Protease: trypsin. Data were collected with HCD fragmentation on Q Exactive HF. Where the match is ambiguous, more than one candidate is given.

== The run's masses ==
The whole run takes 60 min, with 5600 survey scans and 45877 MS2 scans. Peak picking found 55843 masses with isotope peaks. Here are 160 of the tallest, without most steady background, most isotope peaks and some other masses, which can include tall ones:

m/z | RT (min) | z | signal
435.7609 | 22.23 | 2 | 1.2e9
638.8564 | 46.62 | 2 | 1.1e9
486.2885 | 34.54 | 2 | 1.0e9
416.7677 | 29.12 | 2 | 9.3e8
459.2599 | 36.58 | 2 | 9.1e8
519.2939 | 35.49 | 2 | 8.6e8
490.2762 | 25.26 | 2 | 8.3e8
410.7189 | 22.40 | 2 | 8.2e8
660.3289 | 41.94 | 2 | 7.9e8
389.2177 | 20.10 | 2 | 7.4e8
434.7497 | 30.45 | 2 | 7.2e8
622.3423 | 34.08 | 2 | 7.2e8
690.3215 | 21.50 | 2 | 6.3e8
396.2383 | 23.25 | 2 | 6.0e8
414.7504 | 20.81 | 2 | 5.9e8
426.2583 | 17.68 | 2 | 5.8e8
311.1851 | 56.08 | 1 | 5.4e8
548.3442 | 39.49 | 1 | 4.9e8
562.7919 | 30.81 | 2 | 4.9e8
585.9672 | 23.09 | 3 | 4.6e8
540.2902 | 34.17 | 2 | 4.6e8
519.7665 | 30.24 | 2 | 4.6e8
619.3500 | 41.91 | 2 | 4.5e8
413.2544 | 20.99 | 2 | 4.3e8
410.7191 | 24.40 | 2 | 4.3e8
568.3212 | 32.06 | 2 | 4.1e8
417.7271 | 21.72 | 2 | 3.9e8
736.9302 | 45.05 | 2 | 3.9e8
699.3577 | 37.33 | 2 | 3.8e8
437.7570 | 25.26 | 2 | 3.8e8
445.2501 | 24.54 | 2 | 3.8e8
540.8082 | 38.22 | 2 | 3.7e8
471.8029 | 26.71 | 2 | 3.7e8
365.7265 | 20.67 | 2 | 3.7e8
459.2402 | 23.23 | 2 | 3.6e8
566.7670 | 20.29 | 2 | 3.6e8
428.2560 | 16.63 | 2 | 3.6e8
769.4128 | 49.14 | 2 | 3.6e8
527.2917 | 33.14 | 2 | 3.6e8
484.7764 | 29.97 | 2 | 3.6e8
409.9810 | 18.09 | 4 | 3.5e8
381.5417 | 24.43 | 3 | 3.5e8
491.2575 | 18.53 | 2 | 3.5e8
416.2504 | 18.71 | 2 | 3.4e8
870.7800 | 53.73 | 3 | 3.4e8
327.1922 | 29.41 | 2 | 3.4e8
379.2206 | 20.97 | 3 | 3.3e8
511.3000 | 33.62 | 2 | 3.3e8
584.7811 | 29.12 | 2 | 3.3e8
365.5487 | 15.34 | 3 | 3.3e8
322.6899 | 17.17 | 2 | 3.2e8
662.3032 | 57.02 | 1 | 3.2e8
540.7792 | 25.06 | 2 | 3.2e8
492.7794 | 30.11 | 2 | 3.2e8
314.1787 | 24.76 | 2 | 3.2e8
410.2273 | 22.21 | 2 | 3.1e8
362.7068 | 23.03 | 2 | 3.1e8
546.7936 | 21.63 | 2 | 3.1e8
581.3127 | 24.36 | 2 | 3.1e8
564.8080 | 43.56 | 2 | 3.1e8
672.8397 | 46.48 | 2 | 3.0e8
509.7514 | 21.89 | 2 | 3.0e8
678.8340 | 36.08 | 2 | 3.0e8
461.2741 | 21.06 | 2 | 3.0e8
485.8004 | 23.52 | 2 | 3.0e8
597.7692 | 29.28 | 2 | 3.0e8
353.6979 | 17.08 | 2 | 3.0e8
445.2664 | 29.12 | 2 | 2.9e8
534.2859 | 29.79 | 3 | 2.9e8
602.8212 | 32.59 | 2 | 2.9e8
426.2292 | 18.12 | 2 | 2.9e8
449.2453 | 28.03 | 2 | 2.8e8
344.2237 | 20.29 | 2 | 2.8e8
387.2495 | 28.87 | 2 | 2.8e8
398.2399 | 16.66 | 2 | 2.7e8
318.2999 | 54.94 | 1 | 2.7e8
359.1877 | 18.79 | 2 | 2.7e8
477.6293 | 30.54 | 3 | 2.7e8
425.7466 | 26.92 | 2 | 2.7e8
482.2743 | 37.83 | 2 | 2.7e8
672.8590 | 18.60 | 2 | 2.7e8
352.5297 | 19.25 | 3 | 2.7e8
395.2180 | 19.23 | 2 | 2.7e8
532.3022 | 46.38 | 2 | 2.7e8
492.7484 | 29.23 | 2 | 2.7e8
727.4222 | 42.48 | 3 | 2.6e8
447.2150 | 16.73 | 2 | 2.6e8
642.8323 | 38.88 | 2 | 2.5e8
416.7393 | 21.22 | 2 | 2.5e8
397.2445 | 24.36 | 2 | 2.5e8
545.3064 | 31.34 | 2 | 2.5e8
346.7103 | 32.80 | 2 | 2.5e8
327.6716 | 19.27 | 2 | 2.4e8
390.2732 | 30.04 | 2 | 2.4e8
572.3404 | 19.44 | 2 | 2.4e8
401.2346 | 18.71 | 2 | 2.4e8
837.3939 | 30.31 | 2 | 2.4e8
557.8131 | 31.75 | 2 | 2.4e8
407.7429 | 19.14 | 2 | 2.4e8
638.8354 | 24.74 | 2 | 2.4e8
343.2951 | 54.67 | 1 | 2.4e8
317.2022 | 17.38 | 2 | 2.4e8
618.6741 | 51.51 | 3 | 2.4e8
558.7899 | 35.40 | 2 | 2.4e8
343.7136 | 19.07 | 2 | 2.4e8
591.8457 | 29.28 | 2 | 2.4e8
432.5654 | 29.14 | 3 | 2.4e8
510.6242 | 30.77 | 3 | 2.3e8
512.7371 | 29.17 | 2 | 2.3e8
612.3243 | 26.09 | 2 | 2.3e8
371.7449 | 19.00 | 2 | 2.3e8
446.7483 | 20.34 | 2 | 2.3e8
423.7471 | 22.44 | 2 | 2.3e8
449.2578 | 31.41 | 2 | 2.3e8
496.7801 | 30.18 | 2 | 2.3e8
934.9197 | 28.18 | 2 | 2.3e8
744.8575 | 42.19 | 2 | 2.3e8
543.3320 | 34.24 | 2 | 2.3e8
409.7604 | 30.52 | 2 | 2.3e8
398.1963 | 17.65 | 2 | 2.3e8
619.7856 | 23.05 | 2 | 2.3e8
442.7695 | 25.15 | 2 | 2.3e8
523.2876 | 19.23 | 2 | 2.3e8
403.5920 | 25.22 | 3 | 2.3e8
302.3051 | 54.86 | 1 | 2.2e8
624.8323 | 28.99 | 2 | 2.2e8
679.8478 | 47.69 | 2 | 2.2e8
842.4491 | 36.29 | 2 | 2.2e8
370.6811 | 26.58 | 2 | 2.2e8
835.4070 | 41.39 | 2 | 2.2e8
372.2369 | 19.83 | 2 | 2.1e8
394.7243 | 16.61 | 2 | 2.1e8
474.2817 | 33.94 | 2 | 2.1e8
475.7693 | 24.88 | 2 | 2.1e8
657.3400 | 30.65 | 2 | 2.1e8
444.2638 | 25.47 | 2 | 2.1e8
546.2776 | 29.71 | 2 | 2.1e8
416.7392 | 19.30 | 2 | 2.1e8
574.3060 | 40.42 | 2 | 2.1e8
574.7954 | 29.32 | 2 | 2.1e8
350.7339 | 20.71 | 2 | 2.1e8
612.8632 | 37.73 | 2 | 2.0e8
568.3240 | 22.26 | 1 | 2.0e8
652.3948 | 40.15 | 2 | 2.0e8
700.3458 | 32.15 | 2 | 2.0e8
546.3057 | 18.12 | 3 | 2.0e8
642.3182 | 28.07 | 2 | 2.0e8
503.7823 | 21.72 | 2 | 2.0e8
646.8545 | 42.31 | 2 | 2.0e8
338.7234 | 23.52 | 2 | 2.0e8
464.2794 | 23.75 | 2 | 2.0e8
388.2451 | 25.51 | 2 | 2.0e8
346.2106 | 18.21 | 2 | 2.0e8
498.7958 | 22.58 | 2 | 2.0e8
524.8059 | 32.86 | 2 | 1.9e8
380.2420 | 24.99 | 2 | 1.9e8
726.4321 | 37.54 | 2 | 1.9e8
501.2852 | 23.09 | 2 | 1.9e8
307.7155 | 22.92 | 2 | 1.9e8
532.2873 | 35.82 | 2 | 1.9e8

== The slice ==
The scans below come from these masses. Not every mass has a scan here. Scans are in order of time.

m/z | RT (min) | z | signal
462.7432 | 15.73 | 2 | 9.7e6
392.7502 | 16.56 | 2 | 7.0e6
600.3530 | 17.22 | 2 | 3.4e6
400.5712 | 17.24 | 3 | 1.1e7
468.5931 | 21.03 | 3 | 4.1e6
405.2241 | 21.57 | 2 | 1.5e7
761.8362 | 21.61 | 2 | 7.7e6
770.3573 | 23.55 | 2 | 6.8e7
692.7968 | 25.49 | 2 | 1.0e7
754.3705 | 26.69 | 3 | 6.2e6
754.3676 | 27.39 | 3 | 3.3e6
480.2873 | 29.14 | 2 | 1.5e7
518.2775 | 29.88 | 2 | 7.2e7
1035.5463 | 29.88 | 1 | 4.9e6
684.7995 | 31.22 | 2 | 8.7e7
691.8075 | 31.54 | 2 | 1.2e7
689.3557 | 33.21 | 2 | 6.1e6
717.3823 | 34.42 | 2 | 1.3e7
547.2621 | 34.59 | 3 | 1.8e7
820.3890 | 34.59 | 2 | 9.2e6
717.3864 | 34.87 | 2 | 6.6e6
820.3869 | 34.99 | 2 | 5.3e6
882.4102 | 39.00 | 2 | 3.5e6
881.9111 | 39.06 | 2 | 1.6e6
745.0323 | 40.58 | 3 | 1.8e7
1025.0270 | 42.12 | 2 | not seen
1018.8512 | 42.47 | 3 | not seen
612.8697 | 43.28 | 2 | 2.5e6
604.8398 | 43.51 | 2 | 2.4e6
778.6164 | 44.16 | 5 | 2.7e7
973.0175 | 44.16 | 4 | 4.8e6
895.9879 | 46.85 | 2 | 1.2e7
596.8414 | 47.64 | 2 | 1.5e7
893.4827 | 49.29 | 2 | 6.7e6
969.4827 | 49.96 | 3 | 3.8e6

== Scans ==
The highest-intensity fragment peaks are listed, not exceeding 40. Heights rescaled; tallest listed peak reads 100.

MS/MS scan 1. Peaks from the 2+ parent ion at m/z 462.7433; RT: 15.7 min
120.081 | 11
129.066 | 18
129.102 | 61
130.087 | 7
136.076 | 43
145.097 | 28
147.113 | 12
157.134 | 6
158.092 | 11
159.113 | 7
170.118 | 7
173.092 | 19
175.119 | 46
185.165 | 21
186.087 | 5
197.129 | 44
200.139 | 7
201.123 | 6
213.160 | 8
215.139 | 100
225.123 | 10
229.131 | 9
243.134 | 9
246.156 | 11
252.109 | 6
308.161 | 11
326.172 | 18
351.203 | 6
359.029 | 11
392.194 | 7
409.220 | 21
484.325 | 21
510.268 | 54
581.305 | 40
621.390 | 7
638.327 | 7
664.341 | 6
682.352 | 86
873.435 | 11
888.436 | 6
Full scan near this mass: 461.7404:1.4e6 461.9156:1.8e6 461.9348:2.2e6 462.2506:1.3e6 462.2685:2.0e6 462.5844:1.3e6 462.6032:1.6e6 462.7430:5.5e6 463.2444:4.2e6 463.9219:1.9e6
Peak annotations:
ion	m/z
y1	175.119
y2	246.156
y3	409.220
y4	510.268
y5	581.305
y6	682.352
b2	243.134
y1-NH3	158.092
y2-NH3	229.131
y3-NH3	392.194
y6-H2O	664.341
b2-H2O	225.123
b3-H2O	326.172
a2	215.139
internal TA-CO	145.097
internal TA	173.092
immonium Y	136.076
Proposed peptide: EITATYAR
Reliability: 99%

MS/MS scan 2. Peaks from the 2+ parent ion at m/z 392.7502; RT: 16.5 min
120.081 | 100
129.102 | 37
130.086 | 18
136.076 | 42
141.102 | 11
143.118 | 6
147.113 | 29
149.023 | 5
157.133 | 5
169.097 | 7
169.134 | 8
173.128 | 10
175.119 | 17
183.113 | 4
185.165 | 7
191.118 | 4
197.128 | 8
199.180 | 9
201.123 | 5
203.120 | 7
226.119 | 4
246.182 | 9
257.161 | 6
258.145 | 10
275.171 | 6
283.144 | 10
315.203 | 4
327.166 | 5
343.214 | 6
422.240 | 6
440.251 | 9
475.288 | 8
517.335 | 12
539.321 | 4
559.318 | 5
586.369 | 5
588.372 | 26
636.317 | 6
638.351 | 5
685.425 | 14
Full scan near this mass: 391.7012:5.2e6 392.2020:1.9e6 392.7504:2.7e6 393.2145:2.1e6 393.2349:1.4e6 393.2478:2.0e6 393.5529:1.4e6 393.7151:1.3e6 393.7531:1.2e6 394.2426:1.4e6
Peak annotations:
ion	m/z
y1	147.113
y2	246.182
y5	517.335
y6	588.372
y7	685.425
y7++	343.214
b2	197.128
b6	539.321
y1-H2O	129.102
y1-NH3	130.086
a2	169.134
internal PAG	226.119
internal PAGT	327.166
internal PAGTL	440.251
Proposed peptide: VPAGTLVK
Reliability: 85%

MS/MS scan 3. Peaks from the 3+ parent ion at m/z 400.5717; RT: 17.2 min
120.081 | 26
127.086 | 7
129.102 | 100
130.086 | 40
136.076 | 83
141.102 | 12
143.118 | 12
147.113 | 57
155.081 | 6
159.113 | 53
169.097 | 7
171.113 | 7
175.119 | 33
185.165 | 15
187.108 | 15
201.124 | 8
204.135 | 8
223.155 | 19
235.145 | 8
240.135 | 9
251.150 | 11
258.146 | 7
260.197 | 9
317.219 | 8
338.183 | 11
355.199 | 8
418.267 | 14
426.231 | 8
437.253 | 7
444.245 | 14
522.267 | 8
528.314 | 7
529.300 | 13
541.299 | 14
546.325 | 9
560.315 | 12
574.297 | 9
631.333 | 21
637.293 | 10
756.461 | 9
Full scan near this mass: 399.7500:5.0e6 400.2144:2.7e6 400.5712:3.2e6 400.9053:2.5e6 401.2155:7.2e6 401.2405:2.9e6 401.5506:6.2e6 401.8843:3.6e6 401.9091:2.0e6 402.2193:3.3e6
Peak annotations:
ion	m/z
y1	147.113
y2	260.197
y3	317.219
y3++	159.113
y4	418.267
y5	546.325
y7	756.461
b2	187.108
b4	444.245
b5	541.299
y1-H2O	129.102
y1-NH3	130.086
y4-NH3++	201.124
y5-H2O	528.314
y5-NH3	529.300
b2-H2O	169.097
b4-H2O	426.231
internal KEP	355.199
Proposed peptide: SVKEPLQTGIK
Reliability: 99%

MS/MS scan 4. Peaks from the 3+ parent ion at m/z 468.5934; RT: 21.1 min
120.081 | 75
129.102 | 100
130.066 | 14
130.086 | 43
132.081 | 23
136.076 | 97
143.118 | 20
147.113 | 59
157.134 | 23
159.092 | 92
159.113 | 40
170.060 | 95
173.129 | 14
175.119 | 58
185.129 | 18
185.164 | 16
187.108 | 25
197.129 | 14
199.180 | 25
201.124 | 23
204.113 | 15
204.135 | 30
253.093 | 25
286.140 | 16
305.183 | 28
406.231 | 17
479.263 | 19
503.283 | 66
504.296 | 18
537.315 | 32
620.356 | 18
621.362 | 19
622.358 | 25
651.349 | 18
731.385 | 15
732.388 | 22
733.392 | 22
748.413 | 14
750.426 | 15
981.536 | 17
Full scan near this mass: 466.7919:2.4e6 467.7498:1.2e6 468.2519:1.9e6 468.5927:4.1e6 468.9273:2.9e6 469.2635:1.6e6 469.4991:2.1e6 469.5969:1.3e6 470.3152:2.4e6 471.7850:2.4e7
Peak annotations:
ion	m/z
y1	147.113
y2	204.135
y3	305.183
y4	406.231
y5	503.283
y9	981.536
b2	187.108
b6	651.349
y1-H2O	129.102
y1-NH3	130.086
a2	159.113
internal HDII	479.263
Proposed peptide: VSVHDIIHPTTGK
Reliability: 99%

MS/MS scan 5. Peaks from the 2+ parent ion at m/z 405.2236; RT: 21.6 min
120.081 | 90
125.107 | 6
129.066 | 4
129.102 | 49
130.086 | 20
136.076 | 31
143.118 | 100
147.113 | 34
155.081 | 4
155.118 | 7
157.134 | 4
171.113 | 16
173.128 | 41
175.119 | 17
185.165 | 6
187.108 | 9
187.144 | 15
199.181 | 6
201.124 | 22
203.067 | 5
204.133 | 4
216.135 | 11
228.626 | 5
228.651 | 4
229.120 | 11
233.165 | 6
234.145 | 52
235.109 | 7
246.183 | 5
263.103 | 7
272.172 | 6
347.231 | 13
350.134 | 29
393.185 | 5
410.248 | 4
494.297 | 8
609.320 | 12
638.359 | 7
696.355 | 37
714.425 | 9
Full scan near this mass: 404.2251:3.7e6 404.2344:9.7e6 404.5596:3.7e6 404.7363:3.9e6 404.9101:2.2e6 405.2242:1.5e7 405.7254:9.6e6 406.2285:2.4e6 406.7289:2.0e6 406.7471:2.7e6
Peak annotations:
ion	m/z
y1	147.113
y2	234.145
y3	347.231
y4	494.297
y5	609.320
y6	696.355
b2	201.124
y1-H2O	129.102
y1-NH3	130.086
y2-H2O	216.135
a2	173.128
internal SD	203.067
internal DF-CO	235.109
internal DF	263.103
internal SDF	350.134
immonium F	120.081
Proposed peptide: LSDFISK
Reliability: 99%

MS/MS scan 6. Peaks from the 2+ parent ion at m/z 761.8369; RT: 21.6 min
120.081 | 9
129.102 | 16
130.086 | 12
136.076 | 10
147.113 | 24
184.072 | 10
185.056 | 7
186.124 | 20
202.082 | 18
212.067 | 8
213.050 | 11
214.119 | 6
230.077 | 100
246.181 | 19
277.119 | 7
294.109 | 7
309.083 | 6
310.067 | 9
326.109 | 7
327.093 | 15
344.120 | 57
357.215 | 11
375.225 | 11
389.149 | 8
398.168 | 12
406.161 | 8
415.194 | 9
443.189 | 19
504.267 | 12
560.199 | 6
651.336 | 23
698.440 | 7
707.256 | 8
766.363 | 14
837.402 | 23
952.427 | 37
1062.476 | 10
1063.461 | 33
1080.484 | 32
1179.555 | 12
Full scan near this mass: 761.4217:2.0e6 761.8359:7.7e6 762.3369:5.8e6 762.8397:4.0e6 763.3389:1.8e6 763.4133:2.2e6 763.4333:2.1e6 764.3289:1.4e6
Peak annotations:
ion	m/z
y1	147.113
y2	246.181
y3	375.225
y4	504.267
y5	651.336
y6	766.363
y7	837.402
y8	952.427
y9	1080.484
y10	1179.555
b2	230.077
b3	344.120
b4	443.189
y1-H2O	129.102
y1-NH3	130.086
y3-H2O	357.215
y9-H2O	1062.476
y9-NH3	1063.461
b2-H2O	212.067
b2-NH3	213.050
b3-H2O	326.109
b3-NH3	327.093
a2	202.082
a4	415.194
internal NV-CO	186.124
internal NV	214.119
internal FE	277.119
internal FEE	406.161
immonium F	120.081
Proposed peptide: NDNVQDADFEEVK
Reliability: 99%

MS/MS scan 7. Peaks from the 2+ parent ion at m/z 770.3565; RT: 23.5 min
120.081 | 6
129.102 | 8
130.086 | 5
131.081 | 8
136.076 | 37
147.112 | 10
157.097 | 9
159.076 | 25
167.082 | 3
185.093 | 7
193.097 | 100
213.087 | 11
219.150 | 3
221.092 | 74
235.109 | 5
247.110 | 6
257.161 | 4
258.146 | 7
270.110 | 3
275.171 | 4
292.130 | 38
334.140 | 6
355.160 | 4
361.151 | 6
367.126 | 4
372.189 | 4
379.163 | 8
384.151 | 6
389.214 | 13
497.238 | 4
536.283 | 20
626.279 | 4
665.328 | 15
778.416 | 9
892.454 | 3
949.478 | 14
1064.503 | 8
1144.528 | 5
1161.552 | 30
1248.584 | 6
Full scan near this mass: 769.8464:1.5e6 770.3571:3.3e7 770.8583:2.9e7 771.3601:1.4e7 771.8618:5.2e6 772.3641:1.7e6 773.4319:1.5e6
Peak annotations:
ion	m/z
y1	147.112
y2	275.171
y3	389.214
y4	536.283
y5	665.328
y6	778.416
y7	892.454
y8	949.478
y9	1064.503
y10	1161.552
y11	1248.584
b2	221.092
b3	292.130
b4	379.163
y1-H2O	129.102
y1-NH3	130.086
y2-H2O	257.161
y2-NH3	258.146
y3-NH3	372.189
y10-NH3	1144.528
b4-H2O	361.151
a2	193.097
internal AS-CO	131.081
internal SP-CO	157.097
internal AS	159.076
internal SP-H2O	167.082
internal SP	185.093
internal PD	213.087
internal YA	235.109
internal PDG	270.110
internal PDGN	384.151
internal PDGNL	497.238
internal PDGNLE	626.279
immonium F	120.081
immonium Y	136.076
Proposed peptide: GYASPDGNLEFNQK
Reliability: 99%

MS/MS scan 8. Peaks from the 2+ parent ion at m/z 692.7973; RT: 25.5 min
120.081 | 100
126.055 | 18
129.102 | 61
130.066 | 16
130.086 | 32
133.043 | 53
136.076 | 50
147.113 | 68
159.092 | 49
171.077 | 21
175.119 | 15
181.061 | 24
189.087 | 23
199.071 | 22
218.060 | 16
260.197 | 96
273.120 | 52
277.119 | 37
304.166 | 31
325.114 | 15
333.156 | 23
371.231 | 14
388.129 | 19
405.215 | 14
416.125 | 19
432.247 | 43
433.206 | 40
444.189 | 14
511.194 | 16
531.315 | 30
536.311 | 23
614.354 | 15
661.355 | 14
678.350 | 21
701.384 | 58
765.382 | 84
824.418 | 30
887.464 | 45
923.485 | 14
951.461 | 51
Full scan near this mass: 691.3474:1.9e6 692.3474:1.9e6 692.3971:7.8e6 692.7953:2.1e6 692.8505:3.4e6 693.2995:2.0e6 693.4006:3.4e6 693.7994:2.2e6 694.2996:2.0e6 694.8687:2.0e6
Peak annotations:
ion	m/z
y1	147.113
y2	260.197
y4	432.247
y5	531.315
y6	678.350
y7	765.382
y8	951.461
y1-H2O	129.102
y1-NH3	130.086
y6-CH4SO	614.354
y7-CH4SO	701.384
y8-CH4SO	887.464
b2-H2O	199.071
b4-H2O	416.125
a2	189.087
immonium C(cam)	133.043
immonium W	159.092
Proposed peptide: ESGC[+57.0215]WSM[+15.9949]VGDLK
Reliability: 99%

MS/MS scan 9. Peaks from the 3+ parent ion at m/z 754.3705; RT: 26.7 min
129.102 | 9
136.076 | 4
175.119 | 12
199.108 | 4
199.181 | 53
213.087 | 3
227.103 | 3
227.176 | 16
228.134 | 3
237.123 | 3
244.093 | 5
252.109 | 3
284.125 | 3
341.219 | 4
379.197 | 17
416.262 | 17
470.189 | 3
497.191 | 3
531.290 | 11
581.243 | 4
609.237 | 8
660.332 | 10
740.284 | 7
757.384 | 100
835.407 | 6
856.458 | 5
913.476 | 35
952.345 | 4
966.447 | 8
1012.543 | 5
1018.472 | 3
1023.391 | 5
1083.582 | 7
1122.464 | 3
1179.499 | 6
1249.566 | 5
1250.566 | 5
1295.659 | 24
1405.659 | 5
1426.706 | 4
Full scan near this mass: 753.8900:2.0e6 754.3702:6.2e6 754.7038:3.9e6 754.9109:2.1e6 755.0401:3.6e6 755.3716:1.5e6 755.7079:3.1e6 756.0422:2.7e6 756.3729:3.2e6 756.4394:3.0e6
Peak annotations:
ion	m/z
y1	175.119
y3	416.262
y4	531.290
y5	660.332
y6	757.384
y6++	379.197
y7	856.458
y8	913.476
y9	1012.543
y10	1083.582
y12	1295.659
y13	1426.706
b2	227.176
b3	341.219
b8	835.407
b9	966.447
b12	1249.566
b14	1405.659
a2	199.181
internal PE-CO	199.108
internal PD	213.087
internal PE	227.103
internal IN	228.134
internal NE	244.093
internal GGH	252.109
internal PDA	284.125
internal PEDQ	470.189
b12 isotope	1250.566
Proposed peptide: IINENGGHMPDAVGVPEDQLR
Reliability: 99%

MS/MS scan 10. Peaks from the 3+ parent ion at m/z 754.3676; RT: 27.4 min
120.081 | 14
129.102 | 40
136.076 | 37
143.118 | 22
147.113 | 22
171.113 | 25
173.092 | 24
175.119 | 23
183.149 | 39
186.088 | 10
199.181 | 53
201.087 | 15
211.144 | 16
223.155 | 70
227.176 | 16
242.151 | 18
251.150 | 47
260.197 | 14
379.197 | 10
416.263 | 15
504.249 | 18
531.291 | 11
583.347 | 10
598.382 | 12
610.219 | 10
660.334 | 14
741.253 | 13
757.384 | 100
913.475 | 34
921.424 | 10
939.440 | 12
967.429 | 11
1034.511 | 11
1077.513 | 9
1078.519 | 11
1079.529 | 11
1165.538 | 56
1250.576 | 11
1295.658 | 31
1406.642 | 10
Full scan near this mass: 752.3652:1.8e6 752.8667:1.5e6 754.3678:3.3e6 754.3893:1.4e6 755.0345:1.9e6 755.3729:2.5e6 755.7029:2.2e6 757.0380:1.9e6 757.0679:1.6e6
The same precursor as scan 9. Recurring here: that scan's y1, y3, y4, y5, y6, y6++, y8 and y12.
Peak annotations:
ion	m/z
y1	175.119
y3	416.263
y4	531.291
y5	660.334
y6	757.384
y6++	379.197
y8	913.475
y12	1295.658
b2	227.176
a2	199.181
Proposed peptide: IINENGGHMPDAVGVPEDQLR
Reliability: 90%

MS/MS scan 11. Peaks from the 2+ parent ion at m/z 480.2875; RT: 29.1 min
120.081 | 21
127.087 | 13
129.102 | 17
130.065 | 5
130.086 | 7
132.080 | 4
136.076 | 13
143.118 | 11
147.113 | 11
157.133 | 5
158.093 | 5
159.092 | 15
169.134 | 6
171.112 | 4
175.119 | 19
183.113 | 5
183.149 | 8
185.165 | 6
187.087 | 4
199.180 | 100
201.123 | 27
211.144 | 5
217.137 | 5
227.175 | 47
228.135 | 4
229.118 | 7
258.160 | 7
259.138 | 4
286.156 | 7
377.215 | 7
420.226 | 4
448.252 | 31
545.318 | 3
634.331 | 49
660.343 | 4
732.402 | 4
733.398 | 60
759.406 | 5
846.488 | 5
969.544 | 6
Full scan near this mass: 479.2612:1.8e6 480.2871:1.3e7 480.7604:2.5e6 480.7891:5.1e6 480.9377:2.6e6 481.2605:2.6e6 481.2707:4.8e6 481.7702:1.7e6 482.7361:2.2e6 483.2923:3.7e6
Peak annotations:
ion	m/z
y1	175.119
y3	377.215
y4	448.252
y5	634.331
y6	733.398
y7	846.488
b2	227.175
y1-NH3	158.093
y2-H2O	258.160
y2-NH3	259.138
a2	199.180
internal VW	286.156
immonium W	159.092
Proposed peptide: LIVWATTR
Reliability: 99%

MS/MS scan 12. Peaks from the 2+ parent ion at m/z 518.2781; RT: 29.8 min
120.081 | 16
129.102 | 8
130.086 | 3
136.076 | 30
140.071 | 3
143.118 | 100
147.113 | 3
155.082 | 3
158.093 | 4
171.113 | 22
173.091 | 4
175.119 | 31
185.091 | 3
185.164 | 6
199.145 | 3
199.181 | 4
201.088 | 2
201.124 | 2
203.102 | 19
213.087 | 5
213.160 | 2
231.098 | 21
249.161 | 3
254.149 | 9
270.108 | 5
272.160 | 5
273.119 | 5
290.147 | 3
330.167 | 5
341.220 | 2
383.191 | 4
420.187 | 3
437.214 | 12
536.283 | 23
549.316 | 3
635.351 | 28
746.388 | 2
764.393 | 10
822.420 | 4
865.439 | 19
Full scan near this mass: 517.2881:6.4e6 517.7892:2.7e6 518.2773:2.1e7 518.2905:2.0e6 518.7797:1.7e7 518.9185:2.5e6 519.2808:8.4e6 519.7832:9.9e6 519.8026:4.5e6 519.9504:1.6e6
Peak annotations:
ion	m/z
y1	175.119
y2	290.147
y3	437.214
y4	536.283
y5	635.351
y6	764.393
y7	865.439
b2	171.113
b3	272.160
y1-NH3	158.093
y2-NH3	273.119
y3-NH3	420.187
y6-H2O	746.388
b3-H2O	254.149
b4-H2O	383.191
a2	143.118
internal VV	199.145
internal TE-CO	203.102
internal TE-H2O	213.087
internal TE	231.098
internal TEV	330.167
immonium F	120.081
Proposed peptide: GITEVVFDR
Reliability: 99%

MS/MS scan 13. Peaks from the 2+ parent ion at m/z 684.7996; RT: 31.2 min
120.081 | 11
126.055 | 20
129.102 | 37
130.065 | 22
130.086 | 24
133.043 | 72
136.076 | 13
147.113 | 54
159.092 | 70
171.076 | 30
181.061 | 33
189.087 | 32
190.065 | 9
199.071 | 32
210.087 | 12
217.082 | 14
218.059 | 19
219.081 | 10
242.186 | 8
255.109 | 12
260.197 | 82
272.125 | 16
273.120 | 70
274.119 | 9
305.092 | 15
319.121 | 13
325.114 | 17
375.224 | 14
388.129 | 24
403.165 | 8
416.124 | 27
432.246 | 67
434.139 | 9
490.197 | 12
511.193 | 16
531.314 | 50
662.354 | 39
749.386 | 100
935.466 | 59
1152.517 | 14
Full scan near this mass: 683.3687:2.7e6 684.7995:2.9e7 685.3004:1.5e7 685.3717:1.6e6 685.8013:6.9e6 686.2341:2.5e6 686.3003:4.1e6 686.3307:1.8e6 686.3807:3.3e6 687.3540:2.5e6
Against scan 8, the neutral mass is about 16.00 Da lighter. The peaks in common include that scan's y1, y2, y4 and y5. Moved by the same mass: that scan's y6 to 662.354, y7 to 749.386, y8 to 935.466.
Peak annotations:
ion	m/z
y1	147.113
y2	260.197
y3	375.224
y4	432.246
y5	531.314
y6	662.354
y7	749.386
y8	935.466
y10	1152.517
b2	217.082
b4	434.139
y1-H2O	129.102
y1-NH3	130.086
y2-H2O	242.186
b2-H2O	199.071
b4-H2O	416.124
a2	189.087
internal GC[+57.0215]-CO	190.065
internal GC[+57.0215]	218.059
internal SM	219.081
internal VGD	272.125
internal WS	274.119
internal SGC[+57.0215]	305.092
internal MVGD	403.165
immonium C(cam)	133.043
immonium W	159.092
Proposed peptide: ESGC[+57.0215]WSMVGDLK
Reliability: 99%

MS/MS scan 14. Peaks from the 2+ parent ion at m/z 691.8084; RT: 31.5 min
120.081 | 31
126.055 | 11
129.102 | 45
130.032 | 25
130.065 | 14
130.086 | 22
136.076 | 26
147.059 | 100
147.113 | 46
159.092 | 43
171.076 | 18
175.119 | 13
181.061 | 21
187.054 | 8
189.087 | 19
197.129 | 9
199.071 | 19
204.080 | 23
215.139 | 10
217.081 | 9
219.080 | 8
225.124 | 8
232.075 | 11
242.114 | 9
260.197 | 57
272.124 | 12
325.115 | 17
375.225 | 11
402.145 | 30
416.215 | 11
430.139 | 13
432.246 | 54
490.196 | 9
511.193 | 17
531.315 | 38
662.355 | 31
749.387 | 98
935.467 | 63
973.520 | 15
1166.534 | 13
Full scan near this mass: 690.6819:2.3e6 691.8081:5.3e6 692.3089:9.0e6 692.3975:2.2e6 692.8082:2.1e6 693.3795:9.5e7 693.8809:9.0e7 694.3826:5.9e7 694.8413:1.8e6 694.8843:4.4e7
Compared with scan 13, this peptide measures about 14.02 Da heavier. Shared peaks include that scan's y1, y2, y3, y4, y5, y6, y7 and y8. Moved by the same mass: scan 13's y10 to 1166.534.
Peak annotations:
ion	m/z
y1	147.113
y2	260.197
y3	375.225
y4	432.246
y5	531.315
y6	662.355
y7	749.387
y8	935.467
y10	1166.534
b2	217.081
y1-H2O	129.102
y1-NH3	130.086
b2-H2O	199.071
b4-H2O	430.139
a2	189.087
internal GC[+71.0371]-CO	204.080
internal SM	219.080
internal GC[+71.0371]	232.075
internal VGD	272.124
immonium W	159.092
Proposed peptide: ESGC[+71.0371]WSMVGDLK
Reliability: 75%

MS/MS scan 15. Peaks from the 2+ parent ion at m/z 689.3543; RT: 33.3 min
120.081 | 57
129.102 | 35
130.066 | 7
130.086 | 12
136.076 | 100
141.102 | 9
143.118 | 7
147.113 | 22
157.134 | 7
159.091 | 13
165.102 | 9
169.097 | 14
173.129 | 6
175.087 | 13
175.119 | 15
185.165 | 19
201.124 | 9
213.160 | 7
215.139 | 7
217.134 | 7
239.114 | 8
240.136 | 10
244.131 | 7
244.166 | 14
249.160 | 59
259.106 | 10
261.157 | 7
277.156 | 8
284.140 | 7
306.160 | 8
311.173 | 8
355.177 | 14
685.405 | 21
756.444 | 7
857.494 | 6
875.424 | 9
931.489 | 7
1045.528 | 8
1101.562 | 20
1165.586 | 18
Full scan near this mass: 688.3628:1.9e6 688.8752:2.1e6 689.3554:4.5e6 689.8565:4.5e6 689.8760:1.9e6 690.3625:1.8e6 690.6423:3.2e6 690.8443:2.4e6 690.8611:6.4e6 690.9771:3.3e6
Peak annotations: no assignments
Proposed peptide: none found

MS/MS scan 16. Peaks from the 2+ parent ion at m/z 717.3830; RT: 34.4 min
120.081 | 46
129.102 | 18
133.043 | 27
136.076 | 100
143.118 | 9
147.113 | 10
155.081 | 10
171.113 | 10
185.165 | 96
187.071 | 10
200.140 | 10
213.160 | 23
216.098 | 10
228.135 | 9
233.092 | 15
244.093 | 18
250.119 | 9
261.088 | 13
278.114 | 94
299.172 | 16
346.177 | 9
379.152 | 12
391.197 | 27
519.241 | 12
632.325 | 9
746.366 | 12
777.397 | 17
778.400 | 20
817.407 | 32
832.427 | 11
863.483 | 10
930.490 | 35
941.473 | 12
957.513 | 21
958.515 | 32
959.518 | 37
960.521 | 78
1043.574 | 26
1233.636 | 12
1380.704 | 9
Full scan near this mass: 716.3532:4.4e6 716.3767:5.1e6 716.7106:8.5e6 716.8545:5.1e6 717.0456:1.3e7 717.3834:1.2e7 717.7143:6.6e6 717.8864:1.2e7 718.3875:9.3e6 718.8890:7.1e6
Peak annotations:
ion	m/z
y1	147.113
y4	519.241
y5	632.325
y6	746.366
y7	817.407
y8	930.490
b2	278.114
b3	391.197
y1-H2O	129.102
b2-NH3	261.088
a2	250.119
internal LAN	299.172
immonium Y	136.076
Proposed peptide: YNILLANIQEDK
Reliability: 50%
Not ruled out: YNLLLANIQEDK (prob. 50%)
The I/L forms fit the peaks equally well.

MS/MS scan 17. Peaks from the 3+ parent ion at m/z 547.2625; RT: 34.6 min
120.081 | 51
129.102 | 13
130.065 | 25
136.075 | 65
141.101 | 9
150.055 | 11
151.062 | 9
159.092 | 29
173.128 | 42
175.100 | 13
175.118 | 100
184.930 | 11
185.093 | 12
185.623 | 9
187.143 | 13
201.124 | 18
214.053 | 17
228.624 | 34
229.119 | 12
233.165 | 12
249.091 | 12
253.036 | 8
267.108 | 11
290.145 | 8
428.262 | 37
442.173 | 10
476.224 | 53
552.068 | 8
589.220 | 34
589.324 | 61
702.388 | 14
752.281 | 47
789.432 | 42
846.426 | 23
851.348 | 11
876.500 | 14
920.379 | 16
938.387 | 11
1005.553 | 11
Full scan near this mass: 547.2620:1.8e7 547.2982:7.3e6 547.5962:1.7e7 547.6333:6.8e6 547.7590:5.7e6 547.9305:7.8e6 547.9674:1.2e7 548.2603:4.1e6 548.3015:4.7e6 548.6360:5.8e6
Peak annotations:
ion	m/z
y1	175.118
y2	290.145
y3	476.224
y5	702.388
b5	589.220
b6	752.281
b7	851.348
b8	938.387
b8-H2O	920.379
internal SI-CO	173.128
internal SI	201.124
immonium Y	136.075
immonium W	159.092
Proposed peptide: SDRDDYVSIIWDR
Reliability: 99%

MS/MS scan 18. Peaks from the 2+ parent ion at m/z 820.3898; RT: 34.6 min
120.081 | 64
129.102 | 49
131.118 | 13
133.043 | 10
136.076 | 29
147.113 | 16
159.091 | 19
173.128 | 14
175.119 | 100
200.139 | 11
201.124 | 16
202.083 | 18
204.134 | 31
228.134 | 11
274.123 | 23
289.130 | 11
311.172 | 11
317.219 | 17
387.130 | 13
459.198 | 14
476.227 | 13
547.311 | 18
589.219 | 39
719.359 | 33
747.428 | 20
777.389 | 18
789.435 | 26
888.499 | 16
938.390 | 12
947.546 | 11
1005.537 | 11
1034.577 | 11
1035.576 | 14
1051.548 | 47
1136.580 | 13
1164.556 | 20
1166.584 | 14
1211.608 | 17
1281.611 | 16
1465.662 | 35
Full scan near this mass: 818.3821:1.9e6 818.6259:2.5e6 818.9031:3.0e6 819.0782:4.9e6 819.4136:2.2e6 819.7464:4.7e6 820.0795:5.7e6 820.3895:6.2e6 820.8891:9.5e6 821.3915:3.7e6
The same neutral mass as scan 17, in a different charge state and at about the same time. The peaks in common include scan 17's b5, b8, y1 and y3.
Peak annotations:
ion	m/z
y1	175.119
y3	476.227
y6	789.435
y7	888.499
y8	1051.548
y9	1166.584
y10	1281.611
y11++	719.359
b5	589.219
b8	938.390
b10	1164.556
b12	1465.662
y3-NH3	459.198
internal SI-CO	173.128
internal SI	201.124
immonium Y	136.076
immonium W	159.091
Proposed peptide: SDRDDYVSIIWDR
Reliability: 99%

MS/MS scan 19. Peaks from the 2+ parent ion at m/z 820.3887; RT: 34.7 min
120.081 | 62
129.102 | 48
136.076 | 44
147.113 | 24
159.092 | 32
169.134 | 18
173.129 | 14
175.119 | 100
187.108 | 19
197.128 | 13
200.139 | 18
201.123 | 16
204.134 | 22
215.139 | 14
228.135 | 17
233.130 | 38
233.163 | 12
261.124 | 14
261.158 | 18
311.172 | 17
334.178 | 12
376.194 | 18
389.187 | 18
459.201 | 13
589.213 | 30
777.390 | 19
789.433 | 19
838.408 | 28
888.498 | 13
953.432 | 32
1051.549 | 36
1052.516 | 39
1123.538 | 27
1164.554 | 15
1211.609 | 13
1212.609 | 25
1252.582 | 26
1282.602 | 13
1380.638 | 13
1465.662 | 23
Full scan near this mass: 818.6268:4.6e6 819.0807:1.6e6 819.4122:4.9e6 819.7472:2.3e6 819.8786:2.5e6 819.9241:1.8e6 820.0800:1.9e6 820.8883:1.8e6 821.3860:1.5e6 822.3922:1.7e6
Same precursor as scan 18 and at about the same time. Shared peaks include scan 18's b5, b10, b12, y1, y6, y7 and y8.
Peak annotations:
ion	m/z
y1	175.119
y6	789.433
y7	888.498
y8	1051.549
b5	589.213
b10	1164.554
b12	1465.662
y3-NH3	459.201
immonium Y	136.076
immonium W	159.092
Proposed peptide: SDRDDYVSIIWDR
Reliability: 90%

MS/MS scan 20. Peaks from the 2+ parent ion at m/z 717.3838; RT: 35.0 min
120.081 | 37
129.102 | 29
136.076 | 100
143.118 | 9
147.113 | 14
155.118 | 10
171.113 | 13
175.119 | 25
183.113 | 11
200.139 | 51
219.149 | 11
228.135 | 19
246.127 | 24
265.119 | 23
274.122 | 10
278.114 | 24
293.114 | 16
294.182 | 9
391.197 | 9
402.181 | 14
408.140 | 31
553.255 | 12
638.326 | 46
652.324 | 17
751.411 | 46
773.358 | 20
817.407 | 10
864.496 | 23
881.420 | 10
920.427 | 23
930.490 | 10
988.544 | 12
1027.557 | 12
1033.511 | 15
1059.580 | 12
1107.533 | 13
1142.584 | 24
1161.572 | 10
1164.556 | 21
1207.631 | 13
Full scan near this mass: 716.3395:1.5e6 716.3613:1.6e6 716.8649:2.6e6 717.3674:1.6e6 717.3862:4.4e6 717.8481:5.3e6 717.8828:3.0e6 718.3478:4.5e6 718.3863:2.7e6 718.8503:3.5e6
Peak annotations:
ion	m/z
y1	147.113
y7	817.407
y8	930.490
b2	278.114
b3	391.197
y1-H2O	129.102
immonium Y	136.076
Proposed peptide: YNILLANIQEDK
Reliability: 45%
Not ruled out: YNLLLANIQEDK (prob. 45%)
The I/L forms fit the peaks equally well.

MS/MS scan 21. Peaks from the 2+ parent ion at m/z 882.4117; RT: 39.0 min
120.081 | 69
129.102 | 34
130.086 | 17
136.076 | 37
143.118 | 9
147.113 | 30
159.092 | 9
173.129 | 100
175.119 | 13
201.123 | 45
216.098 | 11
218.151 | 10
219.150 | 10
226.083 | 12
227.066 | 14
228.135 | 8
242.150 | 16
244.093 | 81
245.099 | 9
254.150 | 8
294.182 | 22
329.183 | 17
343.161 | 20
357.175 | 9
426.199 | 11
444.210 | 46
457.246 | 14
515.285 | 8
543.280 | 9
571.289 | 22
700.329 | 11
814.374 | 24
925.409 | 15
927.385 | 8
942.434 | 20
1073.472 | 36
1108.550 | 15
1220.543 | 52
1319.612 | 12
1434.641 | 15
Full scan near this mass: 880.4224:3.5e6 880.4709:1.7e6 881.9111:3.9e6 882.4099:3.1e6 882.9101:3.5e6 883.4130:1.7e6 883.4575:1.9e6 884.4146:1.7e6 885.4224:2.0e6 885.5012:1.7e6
Peak annotations:
ion	m/z
y1	147.113
y2	294.182
y3	457.246
y4	571.289
y5	700.329
y6	814.374
y7	942.434
y8	1073.472
y9	1220.543
y10	1319.612
y11	1434.641
b2	201.123
b3	329.183
b4	444.210
b5	543.280
y1-H2O	129.102
y1-NH3	130.086
y7-NH3	925.409
b4-H2O	426.199
a2	173.129
a5	515.285
internal QD-CO	216.098
internal LQ	242.150
internal QD	244.093
internal QDV	343.161
internal LQD	357.175
immonium F	120.081
immonium Y	136.076
Proposed peptide: SLQDVFMQNENYFK selected as M+1
Reliability: 99%

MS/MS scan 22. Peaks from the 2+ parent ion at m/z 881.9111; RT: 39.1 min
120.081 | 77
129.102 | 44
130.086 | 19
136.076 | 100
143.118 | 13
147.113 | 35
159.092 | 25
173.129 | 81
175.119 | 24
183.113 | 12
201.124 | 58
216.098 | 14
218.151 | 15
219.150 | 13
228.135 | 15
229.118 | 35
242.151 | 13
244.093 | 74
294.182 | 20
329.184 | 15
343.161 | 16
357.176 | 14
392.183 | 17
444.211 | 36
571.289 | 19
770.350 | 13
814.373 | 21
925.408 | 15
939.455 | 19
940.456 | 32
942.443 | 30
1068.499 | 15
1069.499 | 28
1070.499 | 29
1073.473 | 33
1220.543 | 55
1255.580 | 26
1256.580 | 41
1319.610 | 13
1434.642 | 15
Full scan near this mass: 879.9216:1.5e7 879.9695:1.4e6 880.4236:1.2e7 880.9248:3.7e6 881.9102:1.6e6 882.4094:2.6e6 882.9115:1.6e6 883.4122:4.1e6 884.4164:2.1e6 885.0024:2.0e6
Peak annotations:
ion	m/z
y1	147.113
y2	294.182
y4	571.289
y6	814.373
y7	942.443
y8	1073.473
y9	1220.543
y10	1319.610
y11	1434.642
b2	201.124
b3	329.184
b4	444.211
y1-H2O	129.102
y1-NH3	130.086
y7-NH3	925.408
b2-H2O	183.113
a2	173.129
internal QD-CO	216.098
internal LQ	242.151
internal QD	244.093
internal QDV	343.161
internal LQD	357.176
immonium F	120.081
immonium Y	136.076
Proposed peptide: SLQDVFMQNENYFK
Reliability: 99%

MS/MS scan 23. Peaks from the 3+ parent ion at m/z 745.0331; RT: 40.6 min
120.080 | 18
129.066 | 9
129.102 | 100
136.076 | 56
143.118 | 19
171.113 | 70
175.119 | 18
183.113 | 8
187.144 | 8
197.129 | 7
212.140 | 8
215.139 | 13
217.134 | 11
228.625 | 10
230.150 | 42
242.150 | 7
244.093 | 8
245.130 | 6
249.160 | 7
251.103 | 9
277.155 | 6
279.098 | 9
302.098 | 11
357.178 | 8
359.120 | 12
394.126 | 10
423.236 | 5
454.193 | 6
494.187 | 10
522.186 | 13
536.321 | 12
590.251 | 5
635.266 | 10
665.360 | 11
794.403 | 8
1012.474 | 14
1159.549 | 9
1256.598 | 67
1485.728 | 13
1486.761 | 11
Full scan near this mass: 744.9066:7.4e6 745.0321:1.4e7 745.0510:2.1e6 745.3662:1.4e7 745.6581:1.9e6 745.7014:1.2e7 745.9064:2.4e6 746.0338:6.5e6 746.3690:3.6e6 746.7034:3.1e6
Peak annotations:
ion	m/z
y1	175.119
y3	423.236
y4	536.321
y5	665.360
y6	794.403
y8	1012.474
y9	1159.549
y10	1256.598
y12	1485.728
b2	171.113
b3	242.150
b4	357.178
b6	635.266
b5-H2O	454.193
a2	143.118
internal GA	129.066
internal IT-CO	187.144
internal IT-H2O	197.129
internal TK-H2O	212.140
internal IT	215.139
internal PF-CO	217.134
internal TK	230.150
internal GAD	244.093
internal PF	245.130
internal YI-CO	249.160
internal DY-CO	251.103
internal YI	277.155
internal DY	279.098
internal ADD	302.098
internal GADD	359.120
internal DDY	394.126
immonium F	120.080
immonium Y	136.076
Proposed peptide: IGADDYITKPFSMEELTFR
Reliability: 99%

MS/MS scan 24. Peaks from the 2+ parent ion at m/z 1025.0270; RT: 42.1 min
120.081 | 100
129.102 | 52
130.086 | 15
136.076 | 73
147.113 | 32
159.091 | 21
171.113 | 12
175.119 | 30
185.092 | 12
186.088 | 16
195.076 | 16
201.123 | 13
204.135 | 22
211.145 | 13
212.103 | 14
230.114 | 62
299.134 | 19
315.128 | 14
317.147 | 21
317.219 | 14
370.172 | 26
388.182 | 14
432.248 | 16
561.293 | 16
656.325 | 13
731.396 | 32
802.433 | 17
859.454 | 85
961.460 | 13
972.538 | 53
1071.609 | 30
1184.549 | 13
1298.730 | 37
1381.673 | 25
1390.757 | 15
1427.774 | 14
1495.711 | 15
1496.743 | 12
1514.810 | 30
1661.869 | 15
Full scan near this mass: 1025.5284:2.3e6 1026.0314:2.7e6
Peak annotations:
ion	m/z
y1	147.113
b4	315.128
y1-H2O	129.102
y1-NH3	130.086
y2-NH3	201.123
a3	230.114
immonium F	120.081
immonium W	159.091
Proposed peptide: AGEGRWGTEELAFN[+0.9840]VVLAK selected as M+1
Reliability: 40%

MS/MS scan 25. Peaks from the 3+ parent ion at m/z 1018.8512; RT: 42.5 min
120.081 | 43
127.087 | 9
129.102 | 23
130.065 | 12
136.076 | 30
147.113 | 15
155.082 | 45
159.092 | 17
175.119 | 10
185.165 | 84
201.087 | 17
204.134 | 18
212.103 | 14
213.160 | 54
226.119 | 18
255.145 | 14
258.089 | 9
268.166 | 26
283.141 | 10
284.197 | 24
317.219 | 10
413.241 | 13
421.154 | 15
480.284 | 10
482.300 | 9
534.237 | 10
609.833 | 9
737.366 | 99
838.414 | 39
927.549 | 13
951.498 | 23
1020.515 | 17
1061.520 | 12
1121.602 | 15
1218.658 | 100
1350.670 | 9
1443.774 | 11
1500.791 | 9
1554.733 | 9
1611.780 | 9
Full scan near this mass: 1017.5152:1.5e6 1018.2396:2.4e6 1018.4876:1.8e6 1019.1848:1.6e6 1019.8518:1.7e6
Peak annotations:
ion	m/z
y1	147.113
y2	204.134
y3	317.219
y4	480.284
y6	737.366
y7	838.414
y8	951.498
y10	1121.602
y11	1218.658
y11++	609.833
y14	1443.774
y15	1500.791
b2	213.160
b3	284.197
b4	413.241
b15	1611.780
y1-H2O	129.102
b13-H2O	1350.670
a2	185.165
internal PG-CO	127.087
internal PG	155.082
internal AE	201.087
internal GPG	212.103
internal PGA	226.119
internal PC[+57.0215]	258.089
internal PGL	268.166
internal GPGA	283.141
internal PC[+57.0215]Y	421.154
internal PGLLT	482.300
internal PC[+57.0215]YL	534.237
immonium F	120.081
immonium Y	136.076
immonium W	159.092
Proposed peptide: VIAEFDTPGHTLSWGPGAPGLLTPC[+57.0215]YLGK
Reliability: 99%

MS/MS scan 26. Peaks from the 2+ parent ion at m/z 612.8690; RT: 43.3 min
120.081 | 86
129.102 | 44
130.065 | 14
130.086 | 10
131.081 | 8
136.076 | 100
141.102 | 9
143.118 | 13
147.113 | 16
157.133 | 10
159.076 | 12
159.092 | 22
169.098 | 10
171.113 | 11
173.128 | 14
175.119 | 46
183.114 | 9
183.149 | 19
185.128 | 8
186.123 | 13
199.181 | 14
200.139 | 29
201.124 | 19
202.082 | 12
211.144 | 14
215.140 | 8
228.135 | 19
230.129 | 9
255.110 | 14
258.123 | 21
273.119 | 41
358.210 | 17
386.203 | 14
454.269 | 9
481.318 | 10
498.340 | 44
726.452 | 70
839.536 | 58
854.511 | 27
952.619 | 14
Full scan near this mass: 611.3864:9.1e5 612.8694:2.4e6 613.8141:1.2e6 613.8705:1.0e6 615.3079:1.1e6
Peak annotations:
ion	m/z
y1	175.119
y4	498.340
y6	726.452
y7	839.536
y8	952.619
b2	159.076
b3	273.119
b4	386.203
y4-NH3	481.318
b3-H2O	255.110
a2	131.081
a4	358.210
Proposed peptide: ASNLLDIPLLR
Reliability: 99%

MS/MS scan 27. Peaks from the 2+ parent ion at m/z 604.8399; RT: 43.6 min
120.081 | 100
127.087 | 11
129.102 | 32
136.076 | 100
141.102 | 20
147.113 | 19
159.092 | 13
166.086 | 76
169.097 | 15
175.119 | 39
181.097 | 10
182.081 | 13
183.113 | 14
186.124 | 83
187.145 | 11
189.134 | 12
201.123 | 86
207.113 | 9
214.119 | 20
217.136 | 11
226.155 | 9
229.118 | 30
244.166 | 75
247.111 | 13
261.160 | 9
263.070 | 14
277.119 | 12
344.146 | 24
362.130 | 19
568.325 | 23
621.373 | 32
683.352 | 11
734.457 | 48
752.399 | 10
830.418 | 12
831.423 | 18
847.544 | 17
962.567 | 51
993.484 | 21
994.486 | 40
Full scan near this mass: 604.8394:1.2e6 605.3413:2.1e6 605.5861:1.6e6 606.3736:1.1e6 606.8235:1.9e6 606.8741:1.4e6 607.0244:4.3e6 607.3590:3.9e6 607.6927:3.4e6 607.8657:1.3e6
Peak annotations:
ion	m/z
y1	175.119
y5	621.373
y6	734.457
y7	847.544
y8	962.567
b2	247.111
b2-CH4SO	183.113
immonium F	120.081
Proposed peptide: VM[+15.9949]DIISIVFR
Reliability: 99%
Another precursor seems to contribute: NVYFDVFFR (2+, m/z 603.80): b2 214.119, y4 568.325, y5 683.352, y6 830.418, y7 993.484

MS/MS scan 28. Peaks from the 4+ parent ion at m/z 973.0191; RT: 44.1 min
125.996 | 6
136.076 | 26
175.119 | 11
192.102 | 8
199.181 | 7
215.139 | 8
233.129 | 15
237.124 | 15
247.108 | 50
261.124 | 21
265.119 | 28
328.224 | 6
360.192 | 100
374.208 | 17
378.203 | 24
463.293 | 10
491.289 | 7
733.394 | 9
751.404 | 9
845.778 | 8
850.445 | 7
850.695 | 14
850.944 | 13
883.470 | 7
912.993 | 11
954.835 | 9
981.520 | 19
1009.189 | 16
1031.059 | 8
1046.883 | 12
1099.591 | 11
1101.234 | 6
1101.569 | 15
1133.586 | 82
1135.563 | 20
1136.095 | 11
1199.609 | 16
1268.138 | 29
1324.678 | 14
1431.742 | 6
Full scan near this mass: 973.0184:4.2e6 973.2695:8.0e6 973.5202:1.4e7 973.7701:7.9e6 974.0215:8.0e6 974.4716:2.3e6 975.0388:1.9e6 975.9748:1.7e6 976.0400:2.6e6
Peak annotations:
ion	m/z
y1	175.119
y16++	912.993
y17++	981.520
y18++	1031.059
y19++	1099.591
y19+++	733.394
y21++	1199.609
y22++	1268.138
y22+++	845.778
y23++	1324.678
y23+++	883.470
y25++	1431.742
y25+++	954.835
y26+++	1009.189
y27+++	1046.883
y28+++	1101.234
y29+++	1133.586
b2	265.119
b3	378.203
b4	491.289
b6	751.404
b2-H2O	247.108
b3-H2O	360.192
a2	237.124
a4	463.293
internal TL	215.139
internal PY-CO	233.129
internal PY	261.124
internal TLL	328.224
internal LPY	374.208
immonium Y	136.076
y28+++ isotope	1101.569
Proposed peptide: YTLLPYLYTLLHEAHVHGSTVVRPVLHEFAQER
Reliability: 90%

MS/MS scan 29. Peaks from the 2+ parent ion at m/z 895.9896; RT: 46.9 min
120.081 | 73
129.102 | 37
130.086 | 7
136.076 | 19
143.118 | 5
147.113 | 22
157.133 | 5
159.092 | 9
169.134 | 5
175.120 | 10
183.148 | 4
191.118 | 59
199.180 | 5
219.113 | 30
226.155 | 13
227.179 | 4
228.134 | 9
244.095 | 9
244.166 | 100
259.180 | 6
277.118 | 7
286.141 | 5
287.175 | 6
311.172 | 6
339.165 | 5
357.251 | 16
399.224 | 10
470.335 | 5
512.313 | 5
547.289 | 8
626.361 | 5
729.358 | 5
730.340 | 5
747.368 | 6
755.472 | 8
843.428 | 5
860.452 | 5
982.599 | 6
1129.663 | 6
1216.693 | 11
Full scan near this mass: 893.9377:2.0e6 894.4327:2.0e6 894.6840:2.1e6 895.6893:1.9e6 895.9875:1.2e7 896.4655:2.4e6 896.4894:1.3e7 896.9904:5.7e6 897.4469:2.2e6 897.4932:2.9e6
Peak annotations:
ion	m/z
y1	147.113
y2	244.166
y3	357.251
y4	470.335
y7	755.472
y9	982.599
y10	1129.663
y11	1216.693
b2	219.113
y1-H2O	129.102
y1-NH3	130.086
y2-H2O	226.155
a2	191.118
internal NL	228.134
internal EGG	244.095
internal FE	277.118
internal LGD	286.141
internal LGDI	399.224
immonium F	120.081
Proposed peptide: AFEGGLSFNLGDIIIPK
Reliability: 99%

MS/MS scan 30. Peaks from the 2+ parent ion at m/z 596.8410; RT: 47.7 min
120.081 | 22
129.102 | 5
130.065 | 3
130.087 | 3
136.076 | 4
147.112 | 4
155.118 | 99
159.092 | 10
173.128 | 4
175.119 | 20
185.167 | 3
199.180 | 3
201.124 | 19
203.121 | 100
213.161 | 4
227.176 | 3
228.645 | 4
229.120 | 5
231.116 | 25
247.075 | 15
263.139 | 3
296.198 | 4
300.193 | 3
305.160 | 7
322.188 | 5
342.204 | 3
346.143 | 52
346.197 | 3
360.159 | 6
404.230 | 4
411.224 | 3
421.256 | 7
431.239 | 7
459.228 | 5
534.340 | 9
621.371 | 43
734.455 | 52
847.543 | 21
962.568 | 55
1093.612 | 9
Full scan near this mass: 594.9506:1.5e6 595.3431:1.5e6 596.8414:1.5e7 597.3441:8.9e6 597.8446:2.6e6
Compared with scan 27, this peptide measures about 16.00 Da lighter. Shared peaks include scan 27's y1, y5, y6, y7 and y8. Moved by the same mass: that scan's b2 to 231.116.
Peak annotations:
ion	m/z
y1	175.119
y2	322.188
y3	421.256
y4	534.340
y5	621.371
y6	734.455
y7	847.543
y8	962.568
y9	1093.612
b2	231.116
b3	346.143
b4	459.228
y2-NH3	305.160
y3-NH3	404.230
a2	203.121
internal IS-CO	173.128
internal IV-CO	185.167
internal II-CO	199.180
internal IS	201.124
internal IV	213.161
internal II	227.176
internal DI	229.120
internal MD	247.075
internal SIV	300.193
internal DII	342.204
internal MDI	360.159
immonium F	120.081
Proposed peptide: VMDIISIVFR
Reliability: 99%

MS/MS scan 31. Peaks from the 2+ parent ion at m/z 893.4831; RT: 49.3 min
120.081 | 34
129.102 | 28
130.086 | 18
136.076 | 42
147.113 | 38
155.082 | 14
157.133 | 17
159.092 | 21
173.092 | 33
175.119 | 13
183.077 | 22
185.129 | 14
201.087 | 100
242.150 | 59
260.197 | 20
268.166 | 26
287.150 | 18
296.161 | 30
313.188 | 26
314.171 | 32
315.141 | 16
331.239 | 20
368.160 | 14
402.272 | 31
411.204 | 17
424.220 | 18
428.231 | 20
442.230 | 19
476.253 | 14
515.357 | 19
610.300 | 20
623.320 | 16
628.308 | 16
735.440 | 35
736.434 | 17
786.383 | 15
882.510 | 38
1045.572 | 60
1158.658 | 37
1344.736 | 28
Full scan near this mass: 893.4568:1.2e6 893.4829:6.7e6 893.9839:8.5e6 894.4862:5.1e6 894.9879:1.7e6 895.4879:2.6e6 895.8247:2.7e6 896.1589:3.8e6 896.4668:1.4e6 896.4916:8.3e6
Peak annotations:
ion	m/z
y1	147.113
y2	260.197
y4	402.272
y5	515.357
y7	735.440
y8	882.510
y9	1045.572
y10	1158.658
y11	1344.736
b2	201.087
b3	314.171
b4	442.230
b5	628.308
y1-H2O	129.102
y1-NH3	130.086
b2-H2O	183.077
b3-H2O	296.161
b4-H2O	424.220
b5-H2O	610.300
a2	173.092
internal AI-CO	157.133
internal AI	185.129
internal IQ	242.150
internal AIQ	313.188
internal YFG	368.160
internal IQW	428.231
immonium F	120.081
immonium Y	136.076
immonium W	159.092
Proposed peptide: EAIQWLYFGYLAAIK
Reliability: 99%

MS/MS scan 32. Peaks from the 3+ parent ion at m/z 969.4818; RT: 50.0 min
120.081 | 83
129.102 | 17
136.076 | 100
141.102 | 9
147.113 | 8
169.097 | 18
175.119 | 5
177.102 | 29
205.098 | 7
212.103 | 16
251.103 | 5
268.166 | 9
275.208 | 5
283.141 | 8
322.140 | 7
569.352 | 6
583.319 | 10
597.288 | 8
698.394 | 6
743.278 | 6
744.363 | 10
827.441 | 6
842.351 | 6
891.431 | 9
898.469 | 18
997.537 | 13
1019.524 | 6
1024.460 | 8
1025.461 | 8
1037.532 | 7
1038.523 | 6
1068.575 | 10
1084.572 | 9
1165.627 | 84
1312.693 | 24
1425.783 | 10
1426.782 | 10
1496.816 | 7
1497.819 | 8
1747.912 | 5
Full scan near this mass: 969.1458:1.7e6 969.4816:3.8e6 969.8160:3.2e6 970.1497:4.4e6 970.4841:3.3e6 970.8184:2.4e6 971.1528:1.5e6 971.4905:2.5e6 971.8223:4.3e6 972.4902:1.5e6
Peak annotations:
ion	m/z
y1	147.113
y2	275.208
y5	698.394
y7	898.469
y8	997.537
y9	1068.575
y10	1165.627
y10++	583.319
y11	1312.693
y12	1425.783
y13	1496.816
b2	205.098
y1-H2O	129.102
a2	177.102
internal PA-CO	141.102
internal PA	169.097
internal PN	212.103
internal SY	251.103
internal PAV	268.166
internal PNA	283.141
internal SYA	322.140
internal PAVAEE	597.288
immonium F	120.081
immonium Y	136.076
y12 isotope	1426.782
y13 isotope	1497.819
Proposed peptide: GFPNASEEDVLSYALFPAVAEEFFKK selected as M+1
Reliability: 98%

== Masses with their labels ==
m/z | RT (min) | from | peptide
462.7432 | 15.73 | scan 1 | EITATYAR
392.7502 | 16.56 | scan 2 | VPAGTLVK
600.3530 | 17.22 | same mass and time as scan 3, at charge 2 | SVKEPLQTGIK
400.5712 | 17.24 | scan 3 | SVKEPLQTGIK
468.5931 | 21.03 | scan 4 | VSVHDIIHPTTGK
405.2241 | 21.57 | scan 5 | LSDFISK
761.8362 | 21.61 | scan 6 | NDNVQDADFEEVK
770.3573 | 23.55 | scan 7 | GYASPDGNLEFNQK
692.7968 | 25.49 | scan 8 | ESGC[+57.0215]WSM[+15.9949]VGDLK
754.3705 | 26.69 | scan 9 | IINENGGHMPDAVGVPEDQLR
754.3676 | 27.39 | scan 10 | IINENGGHMPDAVGVPEDQLR
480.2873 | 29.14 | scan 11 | LIVWATTR
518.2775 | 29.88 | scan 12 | GITEVVFDR
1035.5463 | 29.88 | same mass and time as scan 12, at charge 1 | GITEVVFDR
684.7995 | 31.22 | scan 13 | ESGC[+57.0215]WSMVGDLK
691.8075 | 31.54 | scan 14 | ESGC[+71.0371]WSMVGDLK (uncertain)
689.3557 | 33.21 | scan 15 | unknown
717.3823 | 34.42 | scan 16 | YNILLANIQEDK (I or L uncertain)
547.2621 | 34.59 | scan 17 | SDRDDYVSIIWDR
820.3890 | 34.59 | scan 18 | SDRDDYVSIIWDR
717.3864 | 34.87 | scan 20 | YNILLANIQEDK (I or L uncertain)
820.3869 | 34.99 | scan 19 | SDRDDYVSIIWDR
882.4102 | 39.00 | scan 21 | SLQDVFMQNENYFK selected as M+1
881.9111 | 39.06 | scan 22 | SLQDVFMQNENYFK
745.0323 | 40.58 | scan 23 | IGADDYITKPFSMEELTFR
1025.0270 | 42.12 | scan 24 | AGEGRWGTEELAFN[+0.9840]VVLAK selected as M+1 (only a guess)
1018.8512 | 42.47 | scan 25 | VIAEFDTPGHTLSWGPGAPGLLTPC[+57.0215]YLGK
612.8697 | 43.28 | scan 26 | ASNLLDIPLLR
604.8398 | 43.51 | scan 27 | VM[+15.9949]DIISIVFR
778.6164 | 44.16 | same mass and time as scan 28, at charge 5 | YTLLPYLYTLLHEAHVHGSTVVRPVLHEFAQER
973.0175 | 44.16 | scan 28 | YTLLPYLYTLLHEAHVHGSTVVRPVLHEFAQER
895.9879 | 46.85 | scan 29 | AFEGGLSFNLGDIIIPK
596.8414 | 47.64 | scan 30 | VMDIISIVFR
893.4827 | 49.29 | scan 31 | EAIQWLYFGYLAAIK
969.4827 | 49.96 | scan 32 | GFPNASEEDVLSYALFPAVAEEFFKK selected as M+1